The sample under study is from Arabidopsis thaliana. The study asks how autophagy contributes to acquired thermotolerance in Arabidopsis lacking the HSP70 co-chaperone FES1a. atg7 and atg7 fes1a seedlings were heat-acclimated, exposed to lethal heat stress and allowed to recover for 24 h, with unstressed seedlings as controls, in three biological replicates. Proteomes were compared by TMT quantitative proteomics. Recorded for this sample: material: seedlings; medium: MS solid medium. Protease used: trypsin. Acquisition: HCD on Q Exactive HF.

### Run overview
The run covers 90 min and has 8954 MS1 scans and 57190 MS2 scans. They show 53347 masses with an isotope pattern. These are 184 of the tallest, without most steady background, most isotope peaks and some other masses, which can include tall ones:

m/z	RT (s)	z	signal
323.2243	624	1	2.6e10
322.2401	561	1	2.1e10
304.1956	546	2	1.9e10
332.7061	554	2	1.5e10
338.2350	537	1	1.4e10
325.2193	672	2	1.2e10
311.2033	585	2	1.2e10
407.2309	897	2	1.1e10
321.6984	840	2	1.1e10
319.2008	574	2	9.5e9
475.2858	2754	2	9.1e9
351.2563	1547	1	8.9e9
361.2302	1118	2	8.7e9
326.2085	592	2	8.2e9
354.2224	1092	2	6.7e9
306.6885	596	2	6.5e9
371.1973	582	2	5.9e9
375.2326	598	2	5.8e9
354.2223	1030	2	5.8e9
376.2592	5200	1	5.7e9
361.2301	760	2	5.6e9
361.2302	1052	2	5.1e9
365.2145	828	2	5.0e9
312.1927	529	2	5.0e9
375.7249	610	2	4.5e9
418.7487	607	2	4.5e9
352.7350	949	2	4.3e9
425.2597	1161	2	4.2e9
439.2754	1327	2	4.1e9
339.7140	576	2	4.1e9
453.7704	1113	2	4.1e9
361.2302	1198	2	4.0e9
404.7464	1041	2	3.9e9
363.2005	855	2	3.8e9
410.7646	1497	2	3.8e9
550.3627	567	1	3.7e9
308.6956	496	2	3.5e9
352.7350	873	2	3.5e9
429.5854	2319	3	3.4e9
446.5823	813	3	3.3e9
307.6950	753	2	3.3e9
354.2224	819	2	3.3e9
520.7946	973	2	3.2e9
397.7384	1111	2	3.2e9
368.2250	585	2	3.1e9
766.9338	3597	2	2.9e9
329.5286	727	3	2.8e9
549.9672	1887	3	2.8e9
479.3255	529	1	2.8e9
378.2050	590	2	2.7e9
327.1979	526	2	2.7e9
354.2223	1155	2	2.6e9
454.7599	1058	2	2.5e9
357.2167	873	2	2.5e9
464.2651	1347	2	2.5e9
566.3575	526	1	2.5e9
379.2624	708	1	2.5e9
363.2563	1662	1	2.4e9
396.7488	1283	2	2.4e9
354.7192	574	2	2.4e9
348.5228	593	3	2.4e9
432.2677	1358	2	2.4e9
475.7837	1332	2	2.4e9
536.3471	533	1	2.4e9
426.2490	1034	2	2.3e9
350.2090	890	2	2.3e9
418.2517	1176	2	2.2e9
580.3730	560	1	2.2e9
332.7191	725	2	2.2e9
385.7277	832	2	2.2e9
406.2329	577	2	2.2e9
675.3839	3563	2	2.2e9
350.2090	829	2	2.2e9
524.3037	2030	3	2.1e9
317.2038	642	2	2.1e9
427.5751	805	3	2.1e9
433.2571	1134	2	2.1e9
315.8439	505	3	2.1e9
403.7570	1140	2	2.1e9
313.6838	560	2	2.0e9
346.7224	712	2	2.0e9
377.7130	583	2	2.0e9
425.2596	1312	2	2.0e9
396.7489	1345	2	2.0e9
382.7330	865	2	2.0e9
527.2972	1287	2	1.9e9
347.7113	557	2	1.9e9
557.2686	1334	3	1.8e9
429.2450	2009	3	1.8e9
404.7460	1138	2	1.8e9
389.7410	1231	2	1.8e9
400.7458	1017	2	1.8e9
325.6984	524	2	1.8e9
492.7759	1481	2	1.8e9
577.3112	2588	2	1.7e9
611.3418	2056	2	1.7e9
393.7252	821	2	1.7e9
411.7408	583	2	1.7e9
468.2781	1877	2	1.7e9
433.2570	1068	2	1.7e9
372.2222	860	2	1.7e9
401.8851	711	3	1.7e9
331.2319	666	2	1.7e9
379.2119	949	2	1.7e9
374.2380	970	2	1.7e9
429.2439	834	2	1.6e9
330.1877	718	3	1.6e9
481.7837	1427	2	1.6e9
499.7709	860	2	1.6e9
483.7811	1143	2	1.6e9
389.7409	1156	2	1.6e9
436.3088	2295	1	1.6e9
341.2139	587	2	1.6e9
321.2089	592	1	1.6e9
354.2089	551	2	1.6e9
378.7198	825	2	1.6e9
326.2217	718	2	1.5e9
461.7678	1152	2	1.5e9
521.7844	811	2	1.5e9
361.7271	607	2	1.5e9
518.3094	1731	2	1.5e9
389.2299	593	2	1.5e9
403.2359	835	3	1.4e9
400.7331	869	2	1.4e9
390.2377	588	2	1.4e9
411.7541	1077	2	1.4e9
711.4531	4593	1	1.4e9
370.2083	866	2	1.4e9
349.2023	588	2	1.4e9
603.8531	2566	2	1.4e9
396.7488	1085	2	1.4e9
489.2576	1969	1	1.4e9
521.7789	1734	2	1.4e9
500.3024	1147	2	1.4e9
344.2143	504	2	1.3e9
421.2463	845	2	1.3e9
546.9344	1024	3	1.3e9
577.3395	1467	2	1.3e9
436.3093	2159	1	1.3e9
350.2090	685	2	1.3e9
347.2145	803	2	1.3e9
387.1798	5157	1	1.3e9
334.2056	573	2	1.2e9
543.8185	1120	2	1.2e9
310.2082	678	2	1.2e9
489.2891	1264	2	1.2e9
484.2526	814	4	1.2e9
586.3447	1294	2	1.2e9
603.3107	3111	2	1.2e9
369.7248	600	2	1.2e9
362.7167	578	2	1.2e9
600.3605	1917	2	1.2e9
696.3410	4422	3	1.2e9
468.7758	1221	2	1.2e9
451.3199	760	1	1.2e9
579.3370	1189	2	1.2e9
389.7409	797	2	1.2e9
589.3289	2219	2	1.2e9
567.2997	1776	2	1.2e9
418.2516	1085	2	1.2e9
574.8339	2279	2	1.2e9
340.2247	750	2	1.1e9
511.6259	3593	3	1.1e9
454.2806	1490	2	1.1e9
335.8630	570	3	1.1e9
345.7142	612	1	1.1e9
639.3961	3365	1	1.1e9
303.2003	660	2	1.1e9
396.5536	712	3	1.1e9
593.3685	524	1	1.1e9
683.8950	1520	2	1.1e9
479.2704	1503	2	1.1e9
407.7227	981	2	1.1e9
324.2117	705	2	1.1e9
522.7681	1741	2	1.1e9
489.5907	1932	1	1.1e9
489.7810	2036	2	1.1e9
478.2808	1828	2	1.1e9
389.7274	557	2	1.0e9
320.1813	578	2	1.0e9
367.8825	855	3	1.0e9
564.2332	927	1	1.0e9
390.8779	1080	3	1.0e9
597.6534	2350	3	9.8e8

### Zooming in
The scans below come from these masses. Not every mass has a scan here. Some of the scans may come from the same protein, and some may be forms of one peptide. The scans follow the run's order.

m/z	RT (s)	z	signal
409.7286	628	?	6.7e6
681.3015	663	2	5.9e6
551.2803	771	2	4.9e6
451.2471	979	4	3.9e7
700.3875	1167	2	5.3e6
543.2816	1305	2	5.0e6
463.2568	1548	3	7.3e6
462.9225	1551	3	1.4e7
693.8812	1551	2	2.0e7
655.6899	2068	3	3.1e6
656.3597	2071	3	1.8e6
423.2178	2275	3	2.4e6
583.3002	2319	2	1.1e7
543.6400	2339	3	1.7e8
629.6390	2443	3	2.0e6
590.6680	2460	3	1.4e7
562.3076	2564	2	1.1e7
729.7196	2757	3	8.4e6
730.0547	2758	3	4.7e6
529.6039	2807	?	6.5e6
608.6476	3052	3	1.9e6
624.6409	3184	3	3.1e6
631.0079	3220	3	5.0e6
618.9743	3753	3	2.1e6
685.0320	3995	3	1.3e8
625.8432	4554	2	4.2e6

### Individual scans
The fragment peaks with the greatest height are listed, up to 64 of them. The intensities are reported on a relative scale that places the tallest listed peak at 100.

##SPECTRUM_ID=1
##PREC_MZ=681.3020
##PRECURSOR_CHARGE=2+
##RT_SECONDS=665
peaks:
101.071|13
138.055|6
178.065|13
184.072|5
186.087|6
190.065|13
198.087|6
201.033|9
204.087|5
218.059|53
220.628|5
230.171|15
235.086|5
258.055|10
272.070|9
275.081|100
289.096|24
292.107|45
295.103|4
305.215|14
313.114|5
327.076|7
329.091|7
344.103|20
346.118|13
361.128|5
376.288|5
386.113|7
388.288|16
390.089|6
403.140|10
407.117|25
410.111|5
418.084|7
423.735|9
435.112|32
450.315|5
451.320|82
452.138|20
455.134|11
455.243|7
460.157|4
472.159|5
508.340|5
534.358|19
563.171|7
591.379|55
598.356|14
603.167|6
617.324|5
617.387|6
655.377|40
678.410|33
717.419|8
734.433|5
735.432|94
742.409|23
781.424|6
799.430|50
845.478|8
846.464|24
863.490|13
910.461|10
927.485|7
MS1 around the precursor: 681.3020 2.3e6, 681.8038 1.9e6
Peak assignments:
- 101.07: imm(Q)
- 186.09: int(QG)
- 190.07: a2
- 218.06: b2
- 275.08: b3
- 289.10: int(C[+57.0215]Q)
- 305.22: intact tag
- 346.12: int(GC[+57.0215]Q)
- 403.14: int(GGC[+57.0215]Q)
- 407.12: a4
- 435.11: b4
- 451.32: y1
- 455.24: y6-H2O++
- 534.36: y2-CH4SO
- 563.17: b5
- 591.38: y3-CH4SO
- 598.36: y2
- 603.17: b6-NH3
- 655.38: y3
- 678.41: y4-CH4SO
- 735.43: y5-CH4SO
- 742.41: y4
- 781.42: y5-H2O
- 799.43: y5
- 863.49: y6-CH4SO
- 910.46: y6-NH3
- 927.49: y6
Interpretation: C[+57.0215]GGC[+57.0215]QGSGM[+15.9949]K[+304.2071]
Certainty: 99%
Source protein: Chaperone protein dnaJ 3 (ATJ3, Q94AW8) (or a close relative)

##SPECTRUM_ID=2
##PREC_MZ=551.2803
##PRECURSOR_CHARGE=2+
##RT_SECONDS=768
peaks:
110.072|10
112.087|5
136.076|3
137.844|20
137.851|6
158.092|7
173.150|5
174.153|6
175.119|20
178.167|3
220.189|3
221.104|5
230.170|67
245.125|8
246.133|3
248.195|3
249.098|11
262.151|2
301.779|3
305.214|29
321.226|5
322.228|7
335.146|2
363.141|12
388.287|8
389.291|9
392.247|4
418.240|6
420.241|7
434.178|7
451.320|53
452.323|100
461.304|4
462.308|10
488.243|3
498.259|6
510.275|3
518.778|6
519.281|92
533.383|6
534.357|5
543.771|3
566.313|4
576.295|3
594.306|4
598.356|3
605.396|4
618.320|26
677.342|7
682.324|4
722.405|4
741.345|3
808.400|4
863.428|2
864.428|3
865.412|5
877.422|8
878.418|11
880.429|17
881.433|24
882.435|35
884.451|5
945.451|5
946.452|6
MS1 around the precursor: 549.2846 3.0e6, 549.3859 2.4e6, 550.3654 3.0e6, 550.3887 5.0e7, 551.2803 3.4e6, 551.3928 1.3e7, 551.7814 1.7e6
Peak assignments:
- 112.09: imm(R-NH3)
- 158.09: y1-NH3
- 175.12: y1
- 245.13: y2-NH3
- 262.15: y2
- 305.21: intact tag
- 392.25: a1
- 420.24: b1
- 519.28: prec-CH4SO++
- 566.31: a3
- 576.30: b3-H2O
- 594.31: b3
- 618.32: y6-CH4SO
- 677.34: b4-CH4SO
- 682.32: y6
- 741.35: b4
Interpretation: [+304.2071]-DSSM[+15.9949]VSR
Certainty: 90%
Source protein: hypothetical protein (AT9943_LOCUS5496, A0A7G2E7B3)

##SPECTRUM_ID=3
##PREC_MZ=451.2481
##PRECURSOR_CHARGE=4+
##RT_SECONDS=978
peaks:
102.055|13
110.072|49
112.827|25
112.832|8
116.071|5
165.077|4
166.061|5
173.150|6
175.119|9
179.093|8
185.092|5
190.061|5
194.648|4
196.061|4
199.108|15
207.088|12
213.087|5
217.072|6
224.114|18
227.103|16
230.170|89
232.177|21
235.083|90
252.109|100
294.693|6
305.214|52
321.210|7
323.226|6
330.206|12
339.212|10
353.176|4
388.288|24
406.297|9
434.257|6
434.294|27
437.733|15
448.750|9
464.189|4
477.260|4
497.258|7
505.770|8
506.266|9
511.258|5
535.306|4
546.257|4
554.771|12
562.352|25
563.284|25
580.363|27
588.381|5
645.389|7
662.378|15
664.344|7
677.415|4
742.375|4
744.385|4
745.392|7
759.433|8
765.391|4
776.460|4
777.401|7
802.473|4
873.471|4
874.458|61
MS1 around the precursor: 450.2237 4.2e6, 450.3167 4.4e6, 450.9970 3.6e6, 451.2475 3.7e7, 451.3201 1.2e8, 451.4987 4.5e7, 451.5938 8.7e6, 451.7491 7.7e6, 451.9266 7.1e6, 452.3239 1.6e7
Peak assignments:
- 102.06: imm(E)
- 110.07: imm(H)
- 185.09: int(PD-CO)
- 199.11: int(PE-CO)
- 213.09: int(PD)
- 224.11: a2
- 227.10: int(PE)
- 235.08: b2-NH3
- 252.11: b2
- 305.21: intact tag
- 330.21: y3-H2O++
- 339.21: y3++
- 434.29: y1-NH3
- 448.75: b5++
- 464.19: b4
- 477.26: b6++
- 497.26: b7-NH3++
- 505.77: b7++
- 554.77: b8-NH3++
- 562.35: y2-H2O
- 563.28: b8++
- 580.36: y2
- 645.39: int(PDK[+304.2071])
- 662.38: int(DK[+304.2071]GG)
- 677.42: y3
- 759.43: int(PDK[+304.2071]GG)
- 874.46: int(PDK[+304.2071]GGD)
Interpretation: NHPDK[+304.2071]GGDPEK[+304.2071]
Certainty: 99%
Source protein: Chaperone protein dnaJ 3 (ATJ3, Q94AW8) (or a close relative)

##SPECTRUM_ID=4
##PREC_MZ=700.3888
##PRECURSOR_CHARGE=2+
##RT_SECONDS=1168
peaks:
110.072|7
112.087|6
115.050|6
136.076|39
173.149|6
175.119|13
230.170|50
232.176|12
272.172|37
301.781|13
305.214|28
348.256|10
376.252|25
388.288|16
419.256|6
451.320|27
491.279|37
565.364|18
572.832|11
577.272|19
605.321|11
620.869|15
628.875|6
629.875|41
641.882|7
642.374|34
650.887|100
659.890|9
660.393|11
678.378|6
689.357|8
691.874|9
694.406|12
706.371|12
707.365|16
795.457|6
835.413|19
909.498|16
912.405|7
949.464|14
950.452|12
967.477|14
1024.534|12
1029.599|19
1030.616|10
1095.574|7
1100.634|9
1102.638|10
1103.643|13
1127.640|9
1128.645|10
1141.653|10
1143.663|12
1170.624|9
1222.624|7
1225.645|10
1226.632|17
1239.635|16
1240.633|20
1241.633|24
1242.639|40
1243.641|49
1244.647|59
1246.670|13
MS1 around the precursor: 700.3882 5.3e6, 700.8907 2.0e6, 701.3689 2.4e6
Peak assignments:
- 305.21: intact tag
- 348.26: a1
- 376.25: b1
- 451.32: y1
- 491.28: b2
- 565.36: y2
- 605.32: b3
- 678.38: a4
- 691.87: prec-NH3++
- 694.41: y3
- 706.37: b4
- 795.46: y4
- 835.41: b5
- 909.50: y5
- 949.46: b6
- 1024.53: y6
Interpretation: [+304.2071]-ADNTENK[+304.2071]
Certainty: 99%
Source protein: phosphoglucomutase (alpha-D-glucose-1,6-bisphosphate-dependent) (AT9943_LOCUS2029, A0A7G2DSK9)

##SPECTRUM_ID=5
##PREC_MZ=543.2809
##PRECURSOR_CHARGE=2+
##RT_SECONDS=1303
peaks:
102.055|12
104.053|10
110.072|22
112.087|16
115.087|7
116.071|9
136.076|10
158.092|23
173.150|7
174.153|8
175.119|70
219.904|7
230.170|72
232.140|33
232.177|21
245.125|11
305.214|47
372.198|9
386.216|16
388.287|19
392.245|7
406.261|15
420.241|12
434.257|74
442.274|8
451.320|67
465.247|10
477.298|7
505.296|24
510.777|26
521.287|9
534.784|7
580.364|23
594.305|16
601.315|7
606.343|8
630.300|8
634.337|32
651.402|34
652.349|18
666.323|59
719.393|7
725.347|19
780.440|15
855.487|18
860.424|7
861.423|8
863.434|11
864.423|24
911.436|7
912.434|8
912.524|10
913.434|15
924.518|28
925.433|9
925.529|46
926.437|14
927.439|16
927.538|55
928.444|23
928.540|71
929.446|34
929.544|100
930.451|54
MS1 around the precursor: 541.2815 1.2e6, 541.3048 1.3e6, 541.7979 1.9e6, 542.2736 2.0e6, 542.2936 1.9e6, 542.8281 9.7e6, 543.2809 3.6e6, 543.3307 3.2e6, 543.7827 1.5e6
Compared with scan 2, the neutral mass is about 16.00 Da lighter. The peaks in common include that scan's b1, b3 and y1. Shifted by that mass: scan 2's b4 to 725.35, y6 to 666.32.
Peak assignments:
- 104.05: imm(M)
- 112.09: imm(R-NH3)
- 158.09: y1-NH3
- 175.12: y1
- 245.13: y2-NH3
- 305.21: intact tag
- 392.25: a1
- 420.24: b1
- 594.31: b3
- 666.32: y6
- 725.35: b4
Interpretation: [+304.2071]-DSSMVSR
Certainty: 95%
Source protein: hypothetical protein (AT9943_LOCUS5496, A0A7G2E7B3)

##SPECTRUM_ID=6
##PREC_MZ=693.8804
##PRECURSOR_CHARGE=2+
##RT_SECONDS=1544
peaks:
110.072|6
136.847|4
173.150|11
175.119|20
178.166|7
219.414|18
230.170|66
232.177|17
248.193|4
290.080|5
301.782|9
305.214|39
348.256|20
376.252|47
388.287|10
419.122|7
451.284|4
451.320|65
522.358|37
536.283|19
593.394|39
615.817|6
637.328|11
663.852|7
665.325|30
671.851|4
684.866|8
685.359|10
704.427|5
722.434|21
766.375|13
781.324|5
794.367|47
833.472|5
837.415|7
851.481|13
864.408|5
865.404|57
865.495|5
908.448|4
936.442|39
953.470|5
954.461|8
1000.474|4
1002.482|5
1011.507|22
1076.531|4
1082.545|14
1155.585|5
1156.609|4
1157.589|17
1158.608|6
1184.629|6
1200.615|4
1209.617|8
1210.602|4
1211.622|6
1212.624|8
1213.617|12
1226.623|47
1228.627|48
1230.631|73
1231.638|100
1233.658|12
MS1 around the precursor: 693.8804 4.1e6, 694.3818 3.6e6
Peak assignments:
- 290.08: int(C[+57.0215]E)
- 305.21: intact tag
- 348.26: a1
- 376.25: b1
- 419.12: int(C[+57.0215]EE)
- 451.32: y1
- 522.36: y2
- 536.28: b2
- 593.39: y3
- 637.33: a3
- 665.33: b3
- 704.43: y4-H2O
- 722.43: y4
- 766.38: a4
- 794.37: b4
- 833.47: y5-H2O
- 837.42: a5
- 851.48: y5
- 865.40: b5
- 908.45: a6
- 936.44: b6
- 1011.51: y6
Interpretation: [+304.2071]-AC[+57.0215]EEAAK[+304.2071]
Certainty: 99%
Source protein: Aldehyde dehydrogenase family 7 member B4 (ALDH7B4, Q9SYG7)

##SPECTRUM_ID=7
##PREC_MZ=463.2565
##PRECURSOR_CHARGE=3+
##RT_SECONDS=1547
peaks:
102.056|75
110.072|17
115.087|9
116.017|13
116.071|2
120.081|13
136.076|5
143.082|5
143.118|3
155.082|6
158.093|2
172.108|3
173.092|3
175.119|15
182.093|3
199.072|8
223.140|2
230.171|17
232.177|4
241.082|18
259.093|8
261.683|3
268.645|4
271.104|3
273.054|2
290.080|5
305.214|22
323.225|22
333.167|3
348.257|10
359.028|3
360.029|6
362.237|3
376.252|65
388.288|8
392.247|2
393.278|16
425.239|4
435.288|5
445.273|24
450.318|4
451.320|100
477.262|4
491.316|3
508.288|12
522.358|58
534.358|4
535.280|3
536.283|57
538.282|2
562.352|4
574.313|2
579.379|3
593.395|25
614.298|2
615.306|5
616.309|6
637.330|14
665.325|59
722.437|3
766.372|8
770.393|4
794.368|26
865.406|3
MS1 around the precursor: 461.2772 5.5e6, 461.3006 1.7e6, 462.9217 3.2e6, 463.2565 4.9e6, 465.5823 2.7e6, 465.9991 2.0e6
Peak assignments:
- 102.06: imm(E)
- 115.09: int(AA-CO)
- 143.08: int(AA)
- 241.08: int(EE-H2O)
- 259.09: int(EE)
- 261.68: y2++
- 290.08: int(C[+57.0215]E)
- 305.21: intact tag
- 348.26: a1
- 376.25: b1
- 451.32: y1
- 508.29: a2
- 522.36: y2
- 536.28: b2
- 593.40: y3
- 637.33: a3
- 665.33: b3
- 722.44: y4
- 766.37: a4
- 794.37: b4
- 865.41: b5
Interpretation: [+304.2071]-AC[+57.0215]EEAAK[+304.2071] picked at isotope +1
Certainty: 99%
Source protein: Aldehyde dehydrogenase family 7 member B4 (ALDH7B4, Q9SYG7)

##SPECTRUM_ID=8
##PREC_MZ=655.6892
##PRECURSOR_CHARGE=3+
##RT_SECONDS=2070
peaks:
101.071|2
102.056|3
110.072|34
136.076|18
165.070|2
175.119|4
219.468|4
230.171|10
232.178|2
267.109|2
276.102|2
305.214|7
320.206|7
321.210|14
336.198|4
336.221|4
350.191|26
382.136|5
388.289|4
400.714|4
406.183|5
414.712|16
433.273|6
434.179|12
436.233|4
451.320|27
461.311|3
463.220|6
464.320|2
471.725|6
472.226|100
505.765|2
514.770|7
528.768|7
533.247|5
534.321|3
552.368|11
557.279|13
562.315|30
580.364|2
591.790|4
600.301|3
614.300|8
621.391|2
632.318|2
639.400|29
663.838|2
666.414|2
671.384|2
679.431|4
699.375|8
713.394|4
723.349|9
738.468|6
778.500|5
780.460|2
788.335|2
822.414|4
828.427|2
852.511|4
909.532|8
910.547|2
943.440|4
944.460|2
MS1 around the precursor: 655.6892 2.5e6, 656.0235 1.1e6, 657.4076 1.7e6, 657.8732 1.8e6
Peak assignments:
- 102.06: imm(E)
- 110.07: imm(H)
- 267.11: int(EH)
- 305.21: intact tag
- 320.21: y3++
- 350.19: b4++
- 382.14: int(HED)
- 414.71: b5++
- 433.27: b2
- 451.32: y1
- 463.22: b6-H2O++
- 472.23: b6++
- 528.77: b7++
- 534.32: a3
- 552.37: y2
- 557.28: b8++
- 562.32: b3
- 614.30: b9++
- 621.39: y3-H2O
- 639.40: y3
- 663.84: b10++
- 671.38: a4
- 699.38: b4
- 738.47: y4
- 852.51: y5
- 909.53: y6
- 943.44: b6
Interpretation: [+304.2071]-GAEHEDIGNVSTK[+304.2071]
Certainty: 99%
Source protein: hypothetical protein (AT9943_LOCUS391, A0A7G2DRC6)

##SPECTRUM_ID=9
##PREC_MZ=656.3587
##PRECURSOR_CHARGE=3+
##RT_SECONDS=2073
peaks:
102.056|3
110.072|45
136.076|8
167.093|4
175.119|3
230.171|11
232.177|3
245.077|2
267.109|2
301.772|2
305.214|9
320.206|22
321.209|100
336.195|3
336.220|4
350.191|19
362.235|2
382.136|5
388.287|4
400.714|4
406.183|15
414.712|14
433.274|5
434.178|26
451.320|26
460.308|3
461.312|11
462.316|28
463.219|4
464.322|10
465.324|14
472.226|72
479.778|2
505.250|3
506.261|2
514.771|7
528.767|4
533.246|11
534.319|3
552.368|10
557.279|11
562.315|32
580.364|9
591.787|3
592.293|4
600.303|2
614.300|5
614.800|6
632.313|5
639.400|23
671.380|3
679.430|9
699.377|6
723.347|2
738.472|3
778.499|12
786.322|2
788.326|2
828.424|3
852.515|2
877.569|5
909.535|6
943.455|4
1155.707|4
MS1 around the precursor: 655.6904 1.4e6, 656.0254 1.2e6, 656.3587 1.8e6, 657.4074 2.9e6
Peak assignments:
- 102.06: imm(E)
- 110.07: imm(H)
- 245.08: int(ED)
- 267.11: int(EH)
- 305.21: intact tag
- 320.21: y3++
- 350.19: b4++
- 362.24: b1
- 382.14: int(HED)
- 414.71: b5++
- 433.27: b2
- 451.32: y1
- 463.22: b6-H2O++
- 472.23: b6++
- 528.77: b7++
- 534.32: a3
- 552.37: y2
- 557.28: b8++
- 562.32: b3
- 614.30: b9++
- 614.80: b9++ iso1
- 639.40: y3
- 671.38: a4
- 699.38: b4
- 738.47: y4
- 828.42: b5
- 852.52: y5
- 909.54: y6
Interpretation: [+304.2071]-GAEHEDIGNVSTK[+304.2071] picked at isotope +2
Certainty: 99%
Source protein: hypothetical protein (AT9943_LOCUS391, A0A7G2DRC6)

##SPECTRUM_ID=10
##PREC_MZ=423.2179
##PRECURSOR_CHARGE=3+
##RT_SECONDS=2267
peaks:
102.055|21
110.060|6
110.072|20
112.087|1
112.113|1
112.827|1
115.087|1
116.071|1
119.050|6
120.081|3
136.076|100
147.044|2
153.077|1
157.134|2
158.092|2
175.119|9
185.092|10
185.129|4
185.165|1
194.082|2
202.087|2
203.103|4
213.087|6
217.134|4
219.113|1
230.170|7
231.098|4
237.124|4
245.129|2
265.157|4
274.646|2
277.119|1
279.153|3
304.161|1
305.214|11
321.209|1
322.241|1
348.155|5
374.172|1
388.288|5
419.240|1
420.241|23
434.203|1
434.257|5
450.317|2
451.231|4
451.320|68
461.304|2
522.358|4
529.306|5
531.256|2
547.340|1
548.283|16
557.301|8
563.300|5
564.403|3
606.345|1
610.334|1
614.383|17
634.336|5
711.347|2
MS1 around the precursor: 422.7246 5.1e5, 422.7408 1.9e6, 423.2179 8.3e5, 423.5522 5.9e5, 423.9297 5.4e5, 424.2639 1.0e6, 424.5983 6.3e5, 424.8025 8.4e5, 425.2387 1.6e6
Peak assignments:
- 102.06: imm(E)
- 110.07: imm(H)
- 112.09: imm(R-NH3)
- 120.08: imm(F)
- 136.08: imm(Y)
- 158.09: y1-NH3
- 175.12: y1
- 217.13: int(PF-CO)
- 245.13: int(PF)
- 274.65: y4++
- 277.12: int(FE)
- 279.15: b2++
- 304.16: y2
- 305.21: intact tag
- 374.17: int(PFE)
- 420.24: b1
- 434.20: y3-NH3
- 451.23: y3
- 529.31: a2
- 531.26: y4-NH3
- 548.28: y4
- 557.30: b2
- 711.35: y5
Interpretation: [+304.2071]-DHYPFER
Certainty: 99%
Source protein: Glycine-rich RNA-binding protein RZ1B (RZ1B, O22703)

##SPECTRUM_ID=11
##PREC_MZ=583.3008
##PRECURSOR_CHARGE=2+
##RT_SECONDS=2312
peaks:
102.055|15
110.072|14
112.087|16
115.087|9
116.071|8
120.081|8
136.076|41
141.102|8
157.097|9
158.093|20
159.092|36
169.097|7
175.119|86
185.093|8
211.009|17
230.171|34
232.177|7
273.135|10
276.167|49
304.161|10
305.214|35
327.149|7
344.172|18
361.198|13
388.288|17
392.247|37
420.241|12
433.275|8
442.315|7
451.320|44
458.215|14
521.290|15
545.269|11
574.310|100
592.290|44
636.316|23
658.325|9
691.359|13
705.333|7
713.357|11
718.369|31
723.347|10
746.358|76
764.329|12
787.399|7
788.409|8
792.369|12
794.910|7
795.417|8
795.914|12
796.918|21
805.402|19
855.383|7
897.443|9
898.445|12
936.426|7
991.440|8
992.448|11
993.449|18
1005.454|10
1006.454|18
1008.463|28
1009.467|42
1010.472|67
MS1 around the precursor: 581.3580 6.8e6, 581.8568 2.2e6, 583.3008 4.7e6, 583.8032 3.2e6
Peak assignments:
- 112.09: imm(R-NH3)
- 158.09: y1-NH3
- 159.09: imm(W)
- 175.12: y1
- 305.21: intact tag
- 344.17: y2-NH3
- 361.20: y2
- 392.25: a1
- 420.24: b1
- 458.22: y3-NH3
- 574.31: y4
- 592.29: b3
- 691.36: b4
- 746.36: y6
- 805.40: b5
Interpretation: [+304.2071]-DGDVNWR
Certainty: 98%
Source protein: hypothetical protein (AT9943_LOCUS5496, A0A7G2E7B3)

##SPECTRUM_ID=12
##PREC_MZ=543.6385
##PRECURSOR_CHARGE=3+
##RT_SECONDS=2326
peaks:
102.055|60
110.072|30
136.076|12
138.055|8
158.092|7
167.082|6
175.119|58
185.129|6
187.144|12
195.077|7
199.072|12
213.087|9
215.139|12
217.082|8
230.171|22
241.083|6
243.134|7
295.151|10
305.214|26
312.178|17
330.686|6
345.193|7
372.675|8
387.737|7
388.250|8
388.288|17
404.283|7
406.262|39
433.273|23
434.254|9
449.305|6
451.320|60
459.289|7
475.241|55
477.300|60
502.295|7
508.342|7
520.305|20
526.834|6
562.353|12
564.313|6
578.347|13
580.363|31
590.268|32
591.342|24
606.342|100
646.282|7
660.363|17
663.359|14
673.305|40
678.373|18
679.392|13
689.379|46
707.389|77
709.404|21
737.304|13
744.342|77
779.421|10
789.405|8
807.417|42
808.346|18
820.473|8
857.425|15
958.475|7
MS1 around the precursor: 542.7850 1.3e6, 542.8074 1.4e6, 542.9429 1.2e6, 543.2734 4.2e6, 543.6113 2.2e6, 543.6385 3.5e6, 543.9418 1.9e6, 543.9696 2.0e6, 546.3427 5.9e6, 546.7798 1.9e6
Peak assignments:
- 102.06: imm(E)
- 305.21: intact tag
- 433.27: b1
- 451.32: y1
- 502.30: b2-H2O
- 520.31: b2
- 562.35: y2-H2O
- 580.36: y2
- 591.34: b3
- 660.36: b4-H2O
- 678.37: b4
- 709.40: y3
- 779.42: a5
- 789.41: b5-H2O
- 807.42: b5
Interpretation: [+304.2071]-QSASELEEK[+304.2071]
Certainty: 99%
Source protein: hypothetical protein (AT9943_LOCUS391, A0A7G2DRC6)

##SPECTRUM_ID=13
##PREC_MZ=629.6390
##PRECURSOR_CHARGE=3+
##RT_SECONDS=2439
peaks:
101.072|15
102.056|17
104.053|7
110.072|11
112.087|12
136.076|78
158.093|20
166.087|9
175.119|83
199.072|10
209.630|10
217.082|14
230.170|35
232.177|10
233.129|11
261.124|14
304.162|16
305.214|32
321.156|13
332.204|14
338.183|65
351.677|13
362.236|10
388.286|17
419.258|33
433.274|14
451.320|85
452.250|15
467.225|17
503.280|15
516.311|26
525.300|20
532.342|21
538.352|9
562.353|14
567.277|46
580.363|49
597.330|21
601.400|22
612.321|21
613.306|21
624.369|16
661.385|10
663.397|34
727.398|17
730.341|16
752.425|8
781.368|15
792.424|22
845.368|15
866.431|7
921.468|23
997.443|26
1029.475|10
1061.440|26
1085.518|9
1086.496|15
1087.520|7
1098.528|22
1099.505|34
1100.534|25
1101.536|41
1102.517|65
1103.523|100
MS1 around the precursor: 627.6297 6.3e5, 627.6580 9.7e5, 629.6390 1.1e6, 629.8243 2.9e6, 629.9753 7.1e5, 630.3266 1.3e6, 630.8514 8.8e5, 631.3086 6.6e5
Peak assignments:
- 102.06: imm(E)
- 104.05: imm(M)
- 136.08: imm(Y)
- 305.21: intact tag
- 451.32: y1
- 452.25: b1
- 503.28: b2-CH4SO
- 562.35: y2-H2O
- 567.28: b2
- 580.36: y2
- 663.40: y3-CH4SO
- 727.40: y3
- 730.34: b3
- 781.37: b4-CH4SO
- 845.37: b4
- 997.44: b6-CH4SO
- 1061.44: b6
Interpretation: [+304.2071]-M[+15.9949]DYDTDVM[+15.9949]EK[+304.2071]
Certainty: 99%
Source protein: hypothetical protein (AT9943_LOCUS5496, A0A7G2E7B3)
Apparently also in the isolation window: [+304.2071]-GAVMEEYR, 2+, precursor 629.82. Ions: y1 175.12, y2 338.18, b2 433.27, y3 467.23, b3 532.34, b5 792.42, b6 921.47

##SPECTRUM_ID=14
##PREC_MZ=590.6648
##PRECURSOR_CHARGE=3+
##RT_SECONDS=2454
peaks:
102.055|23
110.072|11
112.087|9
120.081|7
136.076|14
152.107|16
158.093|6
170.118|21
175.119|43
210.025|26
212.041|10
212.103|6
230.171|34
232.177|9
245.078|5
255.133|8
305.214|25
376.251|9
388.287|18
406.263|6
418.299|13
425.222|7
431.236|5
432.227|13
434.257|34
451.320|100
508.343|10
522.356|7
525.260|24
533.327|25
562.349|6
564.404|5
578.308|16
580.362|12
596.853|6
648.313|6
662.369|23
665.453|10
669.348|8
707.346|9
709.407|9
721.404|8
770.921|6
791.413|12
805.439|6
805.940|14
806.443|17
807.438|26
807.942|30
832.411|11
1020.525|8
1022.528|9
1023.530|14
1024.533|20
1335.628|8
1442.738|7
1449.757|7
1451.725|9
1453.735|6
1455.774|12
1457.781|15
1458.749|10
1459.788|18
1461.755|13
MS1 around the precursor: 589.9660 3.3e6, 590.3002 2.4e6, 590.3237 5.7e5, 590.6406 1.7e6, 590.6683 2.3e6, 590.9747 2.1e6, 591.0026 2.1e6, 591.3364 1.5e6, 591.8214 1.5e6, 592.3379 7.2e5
Peak assignments:
- 102.06: imm(E)
- 112.09: imm(R-NH3)
- 305.21: intact tag
- 376.25: b1
- 425.22: b5++
- 451.32: y1
- 562.35: y2-H2O
- 578.31: b3
- 580.36: y2
- 709.41: y3
- 832.41: b5-NH3
Interpretation: [+304.2071]-ASDRDVLEEK[+304.2071]
Certainty: 85%
Alternatives: another sequence or form (15%)
Source protein: hypothetical protein (AT9943_LOCUS391, A0A7G2DRC6)

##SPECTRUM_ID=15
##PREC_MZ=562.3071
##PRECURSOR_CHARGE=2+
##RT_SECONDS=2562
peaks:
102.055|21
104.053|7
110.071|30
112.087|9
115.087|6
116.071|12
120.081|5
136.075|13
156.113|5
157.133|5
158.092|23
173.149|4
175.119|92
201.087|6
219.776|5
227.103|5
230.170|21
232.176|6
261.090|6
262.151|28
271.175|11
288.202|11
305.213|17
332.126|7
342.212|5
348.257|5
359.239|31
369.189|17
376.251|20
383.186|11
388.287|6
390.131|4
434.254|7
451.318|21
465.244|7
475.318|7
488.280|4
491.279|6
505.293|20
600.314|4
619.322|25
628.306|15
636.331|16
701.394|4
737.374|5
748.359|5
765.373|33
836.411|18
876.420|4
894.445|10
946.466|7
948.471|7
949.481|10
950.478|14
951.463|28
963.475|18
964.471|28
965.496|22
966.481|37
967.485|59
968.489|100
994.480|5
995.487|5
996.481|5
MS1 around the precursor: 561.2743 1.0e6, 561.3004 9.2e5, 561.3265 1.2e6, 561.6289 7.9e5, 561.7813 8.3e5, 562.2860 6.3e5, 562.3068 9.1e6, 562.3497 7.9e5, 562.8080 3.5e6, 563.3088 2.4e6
Peak assignments:
- 102.06: imm(E)
- 104.05: imm(M)
- 112.09: imm(R-NH3)
- 158.09: y1-NH3
- 175.12: y1
- 271.18: y2-NH3
- 288.20: y2
- 305.21: intact tag
- 332.13: int(MEA)
- 342.21: y3-NH3
- 348.26: a1
- 359.24: y3
- 376.25: b1
- 390.13: int(EME)
- 488.28: y4
- 505.29: b2
- 619.32: y5
- 636.33: b3
- 737.37: a4
- 748.36: y6
- 765.37: b4
- 836.41: b5
Interpretation: [+304.2071]-AEMEALR
Certainty: 99%
Source protein: hypothetical protein (AT9943_LOCUS5496, A0A7G2E7B3)

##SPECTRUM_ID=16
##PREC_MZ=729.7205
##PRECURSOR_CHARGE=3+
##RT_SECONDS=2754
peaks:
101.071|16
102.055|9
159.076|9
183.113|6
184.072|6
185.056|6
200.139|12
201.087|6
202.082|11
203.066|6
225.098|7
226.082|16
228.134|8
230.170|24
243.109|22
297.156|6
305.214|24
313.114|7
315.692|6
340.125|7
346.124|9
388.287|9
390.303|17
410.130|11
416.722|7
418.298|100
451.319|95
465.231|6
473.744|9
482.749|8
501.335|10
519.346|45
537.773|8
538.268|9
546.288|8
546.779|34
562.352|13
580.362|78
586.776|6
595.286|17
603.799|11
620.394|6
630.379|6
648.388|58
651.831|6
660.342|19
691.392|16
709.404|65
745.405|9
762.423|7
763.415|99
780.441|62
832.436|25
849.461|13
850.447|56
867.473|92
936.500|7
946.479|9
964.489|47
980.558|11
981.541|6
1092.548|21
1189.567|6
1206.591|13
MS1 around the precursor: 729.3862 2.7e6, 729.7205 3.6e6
Peak assignments:
- 101.07: imm(Q)
- 102.06: imm(E)
- 159.08: int(SA)
- 184.07: int(SN-H2O)
- 185.06: int(DS-H2O)
- 200.14: int(NL-CO)
- 201.09: int(AE)
- 202.08: int(SN)
- 203.07: int(DS)
- 228.13: int(NL)
- 243.11: int(NQ)
- 305.21: intact tag
- 346.12: int(TED)
- 390.30: a1
- 418.30: b1
- 451.32: y1
- 501.34: b2-H2O
- 519.35: b2
- 562.35: y2-H2O
- 580.36: y2
- 620.39: a3
- 630.38: b3-H2O
- 648.39: b3
- 660.34: y9-NH3++
- 691.39: y3-H2O
- 709.40: y3
- 745.41: b4-H2O
- 763.42: b4
- 780.44: y4
- 832.44: b5-H2O
- 849.46: y5-H2O
- 850.45: b5
- 867.47: y5
- 936.50: a6
- 946.48: b6-H2O
- 964.49: b6
- 980.56: y6
- 1092.55: b7
- 1189.57: b8-NH3
- 1206.59: b8
Interpretation: [+304.2071]-ITEDSNQNLSAEEK[+304.2071] picked at isotope +1
Certainty: 99%
Source protein: Glutathione gamma-glutamylcysteinyltransferase 1 (PCS1, Q9S7Z3)

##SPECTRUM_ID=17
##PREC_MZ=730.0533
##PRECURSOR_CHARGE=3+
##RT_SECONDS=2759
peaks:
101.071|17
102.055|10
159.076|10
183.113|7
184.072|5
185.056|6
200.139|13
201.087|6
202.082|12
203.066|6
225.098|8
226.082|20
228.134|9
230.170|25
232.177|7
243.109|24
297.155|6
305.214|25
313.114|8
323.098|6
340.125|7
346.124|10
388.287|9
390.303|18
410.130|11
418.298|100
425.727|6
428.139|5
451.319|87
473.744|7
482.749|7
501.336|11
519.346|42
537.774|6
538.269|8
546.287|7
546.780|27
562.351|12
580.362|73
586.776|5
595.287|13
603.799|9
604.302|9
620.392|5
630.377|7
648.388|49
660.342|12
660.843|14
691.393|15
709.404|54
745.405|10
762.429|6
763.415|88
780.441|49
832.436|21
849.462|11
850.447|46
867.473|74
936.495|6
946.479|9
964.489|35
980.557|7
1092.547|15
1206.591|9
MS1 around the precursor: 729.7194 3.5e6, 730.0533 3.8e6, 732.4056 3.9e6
Peak assignments:
- 101.07: imm(Q)
- 102.06: imm(E)
- 159.08: int(SA)
- 184.07: int(SN-H2O)
- 185.06: int(DS-H2O)
- 200.14: int(NL-CO)
- 201.09: int(AE)
- 202.08: int(SN)
- 203.07: int(DS)
- 228.13: int(NL)
- 243.11: int(NQ)
- 305.21: intact tag
- 346.12: int(TED)
- 390.30: a1
- 418.30: b1
- 425.73: y5-NH3++
- 451.32: y1
- 501.34: b2-H2O
- 519.35: b2
- 562.35: y2-H2O
- 580.36: y2
- 620.39: a3
- 630.38: b3-H2O
- 648.39: b3
- 660.34: y9-NH3++
- 660.84: y9-NH3++ iso1
- 691.39: y3-H2O
- 709.40: y3
- 745.41: b4-H2O
- 762.43: y4-H2O
- 763.42: b4
- 780.44: y4
- 832.44: b5-H2O
- 849.46: y5-H2O
- 850.45: b5
- 867.47: y5
- 936.50: a6
- 946.48: b6-H2O
- 964.49: b6
- 980.56: y6
- 1092.55: b7
- 1206.59: b8
Interpretation: [+304.2071]-ITEDSNQNLSAEEK[+304.2071] picked at isotope +2
Certainty: 99%
Source protein: Glutathione gamma-glutamylcysteinyltransferase 1 (PCS1, Q9S7Z3)

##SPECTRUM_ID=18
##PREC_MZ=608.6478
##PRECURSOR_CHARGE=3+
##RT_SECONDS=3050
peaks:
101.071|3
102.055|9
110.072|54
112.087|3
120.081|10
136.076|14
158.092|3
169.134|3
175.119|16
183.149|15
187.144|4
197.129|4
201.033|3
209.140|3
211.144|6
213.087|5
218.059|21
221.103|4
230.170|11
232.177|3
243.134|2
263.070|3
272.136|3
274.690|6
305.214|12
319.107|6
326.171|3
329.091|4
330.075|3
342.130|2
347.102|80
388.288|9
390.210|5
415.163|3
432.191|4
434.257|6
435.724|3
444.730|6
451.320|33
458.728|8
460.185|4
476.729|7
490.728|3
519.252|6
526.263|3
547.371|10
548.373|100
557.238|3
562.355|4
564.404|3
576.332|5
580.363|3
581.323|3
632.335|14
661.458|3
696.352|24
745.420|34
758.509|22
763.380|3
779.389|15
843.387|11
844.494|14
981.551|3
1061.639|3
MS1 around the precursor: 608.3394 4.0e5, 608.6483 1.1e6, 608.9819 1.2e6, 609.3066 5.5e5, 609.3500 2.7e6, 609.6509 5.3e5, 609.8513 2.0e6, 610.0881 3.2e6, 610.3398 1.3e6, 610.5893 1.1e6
Peak assignments:
- 102.06: imm(E)
- 110.07: imm(H)
- 112.09: imm(R-NH3)
- 120.08: imm(F)
- 158.09: y1-NH3
- 175.12: y1
- 272.14: y2-NH3
- 305.21: intact tag
- 390.21: y3
- 434.26: b1
- 490.73: b5++
- 519.25: y4
- 581.32: b2
- 632.34: y5
- 696.35: b3
- 745.42: y6
- 779.39: b4-CH4SO
- 843.39: b4
- 844.49: y7
- 981.55: y8
Interpretation: [+304.2071]-EFDM[+15.9949]HVIIETNR
Certainty: 99%
Source protein: Magnesium-protoporphyrin IX monomethyl ester [oxidative] cyclase, chloroplastic (CRD1, Q9M591)

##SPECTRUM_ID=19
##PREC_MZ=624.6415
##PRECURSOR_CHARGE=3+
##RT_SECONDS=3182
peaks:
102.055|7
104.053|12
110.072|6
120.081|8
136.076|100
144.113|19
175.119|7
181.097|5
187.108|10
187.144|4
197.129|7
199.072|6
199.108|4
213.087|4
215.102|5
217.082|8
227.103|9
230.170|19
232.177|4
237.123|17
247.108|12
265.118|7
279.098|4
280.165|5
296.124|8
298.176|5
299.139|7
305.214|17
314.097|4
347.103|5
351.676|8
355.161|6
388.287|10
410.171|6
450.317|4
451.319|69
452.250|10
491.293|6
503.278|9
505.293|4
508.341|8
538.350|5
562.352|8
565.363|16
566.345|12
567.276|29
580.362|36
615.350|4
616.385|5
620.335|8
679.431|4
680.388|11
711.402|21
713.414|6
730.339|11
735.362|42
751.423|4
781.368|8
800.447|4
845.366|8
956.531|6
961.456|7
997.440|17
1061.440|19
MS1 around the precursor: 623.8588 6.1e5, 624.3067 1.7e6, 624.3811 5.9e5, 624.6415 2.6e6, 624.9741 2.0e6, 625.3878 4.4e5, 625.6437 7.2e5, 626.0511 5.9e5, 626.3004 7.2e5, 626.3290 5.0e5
Peak assignments:
- 102.06: imm(E)
- 104.05: imm(M)
- 136.08: imm(Y)
- 187.11: int(DV-CO)
- 199.07: int(DT-H2O)
- 215.10: int(DV)
- 217.08: int(DT)
- 279.10: int(DY)
- 305.21: intact tag
- 451.32: y1
- 452.25: b1
- 503.28: b2-CH4SO
- 562.35: y2-H2O
- 567.28: b2
- 580.36: y2
- 711.40: y3
- 730.34: b3
- 781.37: b4-CH4SO
- 845.37: b4
- 997.44: b6-CH4SO
- 1061.44: b6
Interpretation: [+304.2071]-M[+15.9949]DYDTDVMEK[+304.2071] picked at isotope +1
Certainty: 99%
Source protein: hypothetical protein (AT9943_LOCUS5496, A0A7G2E7B3)

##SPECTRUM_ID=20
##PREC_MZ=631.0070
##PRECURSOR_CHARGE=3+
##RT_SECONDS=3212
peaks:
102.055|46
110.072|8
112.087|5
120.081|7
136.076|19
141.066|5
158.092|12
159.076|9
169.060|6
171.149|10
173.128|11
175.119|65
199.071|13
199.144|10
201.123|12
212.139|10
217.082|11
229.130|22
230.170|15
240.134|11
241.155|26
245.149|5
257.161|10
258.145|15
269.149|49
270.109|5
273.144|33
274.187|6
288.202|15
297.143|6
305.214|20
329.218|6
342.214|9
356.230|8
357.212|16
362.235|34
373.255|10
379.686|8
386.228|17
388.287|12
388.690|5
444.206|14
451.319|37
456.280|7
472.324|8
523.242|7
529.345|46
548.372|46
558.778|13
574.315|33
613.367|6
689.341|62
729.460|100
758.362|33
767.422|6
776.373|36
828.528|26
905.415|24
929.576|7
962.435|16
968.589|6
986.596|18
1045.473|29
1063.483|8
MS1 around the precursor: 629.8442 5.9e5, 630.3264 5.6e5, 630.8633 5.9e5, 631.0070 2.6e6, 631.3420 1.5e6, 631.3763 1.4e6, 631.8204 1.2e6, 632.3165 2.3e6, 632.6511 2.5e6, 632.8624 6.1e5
Peak assignments:
- 102.06: imm(E)
- 112.09: imm(R-NH3)
- 141.07: int(GT-H2O)
- 158.09: y1-NH3
- 159.08: int(GT)
- 171.15: int(VV-CO)
- 173.13: int(TV-CO)
- 175.12: y1
- 199.07: int(SE-H2O)
- 199.14: int(VV)
- 201.12: int(TV)
- 217.08: int(SE)
- 240.13: int(GTV-H2O)
- 257.16: y2-NH3
- 258.15: int(GTV)
- 274.19: y2
- 305.21: intact tag
- 356.23: y3-NH3
- 357.21: int(GTVV)
- 362.24: b1
- 373.26: y3
- 472.32: y4
- 529.35: y5
- 574.32: b3
- 613.37: y6-NH3
- 689.34: b4
- 729.46: y7
- 758.36: b5-H2O
- 776.37: b5
- 828.53: y8
- 905.42: b6
- 929.58: y9
- 962.44: b7
- 968.59: y10-H2O
- 986.60: y10
- 1045.47: b8-H2O
- 1063.48: b8
Interpretation: [+304.2071]-GPDDSEGTVVTGVVVR
Certainty: 99%
Source protein: Glutathione gamma-glutamylcysteinyltransferase 1 (PCS1, Q9S7Z3)

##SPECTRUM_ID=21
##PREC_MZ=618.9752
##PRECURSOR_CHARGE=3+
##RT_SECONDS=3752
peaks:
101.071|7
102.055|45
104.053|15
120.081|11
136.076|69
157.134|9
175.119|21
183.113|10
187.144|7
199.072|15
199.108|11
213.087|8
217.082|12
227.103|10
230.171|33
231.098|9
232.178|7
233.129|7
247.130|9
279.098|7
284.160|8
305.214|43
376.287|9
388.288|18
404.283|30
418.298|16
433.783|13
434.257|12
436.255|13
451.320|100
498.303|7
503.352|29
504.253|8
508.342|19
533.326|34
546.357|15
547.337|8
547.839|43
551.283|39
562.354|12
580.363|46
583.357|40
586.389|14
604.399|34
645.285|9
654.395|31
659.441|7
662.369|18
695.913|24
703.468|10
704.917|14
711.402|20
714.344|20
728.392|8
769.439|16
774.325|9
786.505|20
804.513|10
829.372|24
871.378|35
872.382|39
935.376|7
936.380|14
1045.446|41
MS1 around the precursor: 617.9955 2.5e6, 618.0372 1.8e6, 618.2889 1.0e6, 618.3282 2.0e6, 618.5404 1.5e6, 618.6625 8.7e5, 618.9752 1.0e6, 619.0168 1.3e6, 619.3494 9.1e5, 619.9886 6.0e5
Peak assignments:
- 102.06: imm(E)
- 104.05: imm(M)
- 136.08: imm(Y)
- 305.21: intact tag
- 436.26: b1
- 451.32: y1
- 551.28: b2
- 562.35: y2-H2O
- 580.36: y2
- 711.40: y3
- 714.34: b3
- 829.37: b4
- 1045.45: b6
Interpretation: [+304.2071]-MDYDTDVMEK[+304.2071]
Certainty: 99%
Source protein: hypothetical protein (AT9943_LOCUS5496, A0A7G2E7B3)
Apparently also in the isolation window: [+304.2071]-VVTVTLPEEEM[+15.9949]ER, 3+, precursor 618.00. Ions: y1 175.12, b2 503.35, b3 604.40, b4 703.47, b5 804.51, y7 935.38

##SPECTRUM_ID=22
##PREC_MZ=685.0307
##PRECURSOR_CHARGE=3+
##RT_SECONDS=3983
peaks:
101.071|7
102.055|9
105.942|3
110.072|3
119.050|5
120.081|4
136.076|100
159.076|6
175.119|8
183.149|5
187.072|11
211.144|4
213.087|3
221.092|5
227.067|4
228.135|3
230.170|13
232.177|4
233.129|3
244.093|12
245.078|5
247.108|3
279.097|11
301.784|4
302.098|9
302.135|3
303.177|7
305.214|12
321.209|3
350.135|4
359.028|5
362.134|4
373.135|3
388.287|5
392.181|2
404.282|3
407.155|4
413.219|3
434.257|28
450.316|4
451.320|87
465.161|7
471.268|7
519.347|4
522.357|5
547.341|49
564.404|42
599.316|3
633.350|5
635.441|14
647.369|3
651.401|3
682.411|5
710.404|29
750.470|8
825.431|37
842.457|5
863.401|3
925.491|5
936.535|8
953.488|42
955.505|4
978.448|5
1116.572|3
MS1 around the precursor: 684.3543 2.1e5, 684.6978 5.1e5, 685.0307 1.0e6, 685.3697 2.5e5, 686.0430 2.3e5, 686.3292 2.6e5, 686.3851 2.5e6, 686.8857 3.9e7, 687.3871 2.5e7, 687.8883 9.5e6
Peak assignments:
- 101.07: imm(Q)
- 102.06: imm(E)
- 136.08: imm(Y)
- 159.08: int(GE-CO)
- 187.07: int(GE)
- 221.09: int(YG)
- 227.07: int(ED-H2O)
- 244.09: int(DQ)
- 245.08: int(ED)
- 279.10: int(YD)
- 302.10: int(GED)
- 305.21: intact tag
- 350.14: int(YGE)
- 373.14: int(GEDA)
- 392.18: int(IYD)
- 407.16: int(YDQ)
- 434.26: b1
- 451.32: y1
- 465.16: int(YGED)
- 519.35: a2
- 547.34: b2
- 564.40: y2
- 635.44: y3
- 682.41: a3
- 710.40: b3
- 750.47: y4
- 825.43: b4
- 925.49: a5
- 936.54: y6
- 953.49: b5
Interpretation: [+304.2071]-EIYDQYGEDALK[+304.2071] picked at isotope +1
Certainty: 99%
Source protein: Chaperone protein dnaJ 3 (ATJ3, Q94AW8) (or a close relative)

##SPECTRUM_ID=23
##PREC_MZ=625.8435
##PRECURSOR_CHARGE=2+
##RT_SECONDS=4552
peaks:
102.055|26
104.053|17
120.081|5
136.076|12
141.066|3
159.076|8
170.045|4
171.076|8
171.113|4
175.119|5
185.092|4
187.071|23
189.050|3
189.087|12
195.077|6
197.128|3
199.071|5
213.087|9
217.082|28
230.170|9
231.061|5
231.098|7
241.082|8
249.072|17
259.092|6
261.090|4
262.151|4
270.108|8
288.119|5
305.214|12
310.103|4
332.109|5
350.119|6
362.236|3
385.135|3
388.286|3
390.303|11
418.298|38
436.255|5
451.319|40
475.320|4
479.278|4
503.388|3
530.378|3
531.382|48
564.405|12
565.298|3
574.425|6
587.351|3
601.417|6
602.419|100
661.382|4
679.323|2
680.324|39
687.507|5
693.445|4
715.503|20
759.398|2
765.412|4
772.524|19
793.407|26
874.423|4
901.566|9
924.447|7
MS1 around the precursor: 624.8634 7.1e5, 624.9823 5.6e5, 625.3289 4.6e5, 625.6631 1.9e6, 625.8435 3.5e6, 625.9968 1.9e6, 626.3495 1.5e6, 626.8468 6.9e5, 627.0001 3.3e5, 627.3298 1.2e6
Peak assignments:
- 102.06: imm(E)
- 231.06: y2-H2O
- 249.07: y2
- 270.11: int(GET-H2O)
- 288.12: int(GET)
- 305.21: intact tag
- 332.11: y3-H2O
- 350.12: y3
- 390.30: a1
- 418.30: b1
- 503.39: a2
- 531.38: b2
- 574.43: a3
- 602.42: b3
- 687.51: a4
- 715.50: b4
- 772.52: b5
- 901.57: b6
Interpretation: [+304.2071]-LLAIGETDD
Certainty: 99%
Source protein: Magnesium-protoporphyrin IX monomethyl ester [oxidative] cyclase, chloroplastic (CRD1, Q9M591)

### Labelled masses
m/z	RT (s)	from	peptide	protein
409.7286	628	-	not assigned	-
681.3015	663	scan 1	C[+57.0215]GGC[+57.0215]QGSGM[+15.9949]K[+304.2071]	ATJ3 (or a close relative)
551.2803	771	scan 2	[+304.2071]-DSSM[+15.9949]VSR	hypothetical protein (A0A7G2E7B3)
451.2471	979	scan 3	NHPDK[+304.2071]GGDPEK[+304.2071]	ATJ3 (or a close relative)
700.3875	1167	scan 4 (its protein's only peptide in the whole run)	[+304.2071]-ADNTENK[+304.2071]	phosphoglucomutase (alpha-D-glucose-1,6-bisphosphate-dependent) (A0A7G2DSK9) (rests on one peptide)
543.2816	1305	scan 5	[+304.2071]-DSSMVSR	hypothetical protein (A0A7G2E7B3)
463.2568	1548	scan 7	[+304.2071]-AC[+57.0215]EEAAK[+304.2071] picked at isotope +1	ALDH7B4
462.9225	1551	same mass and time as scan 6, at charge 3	[+304.2071]-AC[+57.0215]EEAAK[+304.2071]	ALDH7B4
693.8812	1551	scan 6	[+304.2071]-AC[+57.0215]EEAAK[+304.2071]	ALDH7B4
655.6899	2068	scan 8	[+304.2071]-GAEHEDIGNVSTK[+304.2071]	hypothetical protein (A0A7G2DRC6)
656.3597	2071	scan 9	[+304.2071]-GAEHEDIGNVSTK[+304.2071] picked at isotope +2	hypothetical protein (A0A7G2DRC6)
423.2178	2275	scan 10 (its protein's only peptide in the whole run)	[+304.2071]-DHYPFER	RZ1B (rests on one peptide)
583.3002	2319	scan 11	[+304.2071]-DGDVNWR	hypothetical protein (A0A7G2E7B3)
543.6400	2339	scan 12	[+304.2071]-QSASELEEK[+304.2071]	hypothetical protein (A0A7G2DRC6)
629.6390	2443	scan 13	[+304.2071]-M[+15.9949]DYDTDVM[+15.9949]EK[+304.2071]	hypothetical protein (A0A7G2E7B3)
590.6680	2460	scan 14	[+304.2071]-ASDRDVLEEK[+304.2071]	hypothetical protein (A0A7G2DRC6)
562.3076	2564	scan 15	[+304.2071]-AEMEALR	hypothetical protein (A0A7G2E7B3)
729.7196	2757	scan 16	[+304.2071]-ITEDSNQNLSAEEK[+304.2071] picked at isotope +1	PCS1
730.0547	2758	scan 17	[+304.2071]-ITEDSNQNLSAEEK[+304.2071] picked at isotope +2	PCS1
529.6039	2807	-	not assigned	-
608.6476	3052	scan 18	[+304.2071]-EFDM[+15.9949]HVIIETNR	CRD1
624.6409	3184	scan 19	[+304.2071]-M[+15.9949]DYDTDVMEK[+304.2071] picked at isotope +1	hypothetical protein (A0A7G2E7B3)
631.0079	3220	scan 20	[+304.2071]-GPDDSEGTVVTGVVVR	PCS1
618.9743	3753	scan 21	[+304.2071]-MDYDTDVMEK[+304.2071]	hypothetical protein (A0A7G2E7B3)
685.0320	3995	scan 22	[+304.2071]-EIYDQYGEDALK[+304.2071] picked at isotope +1	ATJ3 (or a close relative)
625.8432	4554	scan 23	[+304.2071]-LLAIGETDD	CRD1

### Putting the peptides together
- Scans 1, 3 and 22: 3 peptides of Chaperone protein dnaJ 3 (ATJ3, Q94AW8). These scans cover residues 41-51, 69-80 and 164-173 of its 420 residues. Each could also come from a close relative.
- Scans 2, 5, 11, 13, 15, 19 and 21: 4 peptides of hypothetical protein (AT9943_LOCUS5496, A0A7G2E7B3). These scans cover residues 786-792, 809-818, 883-889 and 997-1003 of its 1043 residues.
- Scans 8, 9, 12 and 14: 3 peptides of hypothetical protein (AT9943_LOCUS391, A0A7G2DRC6). These scans cover residues 121-129, 224-236 and 634-643 of its 922 residues.
- Scans 16, 17 and 20: 2 peptides of Glutathione gamma-glutamylcysteinyltransferase 1 (PCS1, Q9S7Z3). These scans cover residues 286-299 and 369-384 of its 485 residues.
- Scans 18 and 23: 2 peptides of Magnesium-protoporphyrin IX monomethyl ester [oxidative] cyclase, chloroplastic (CRD1, Q9M591). These scans cover residues 314-325 and 356-364 of its 409 residues.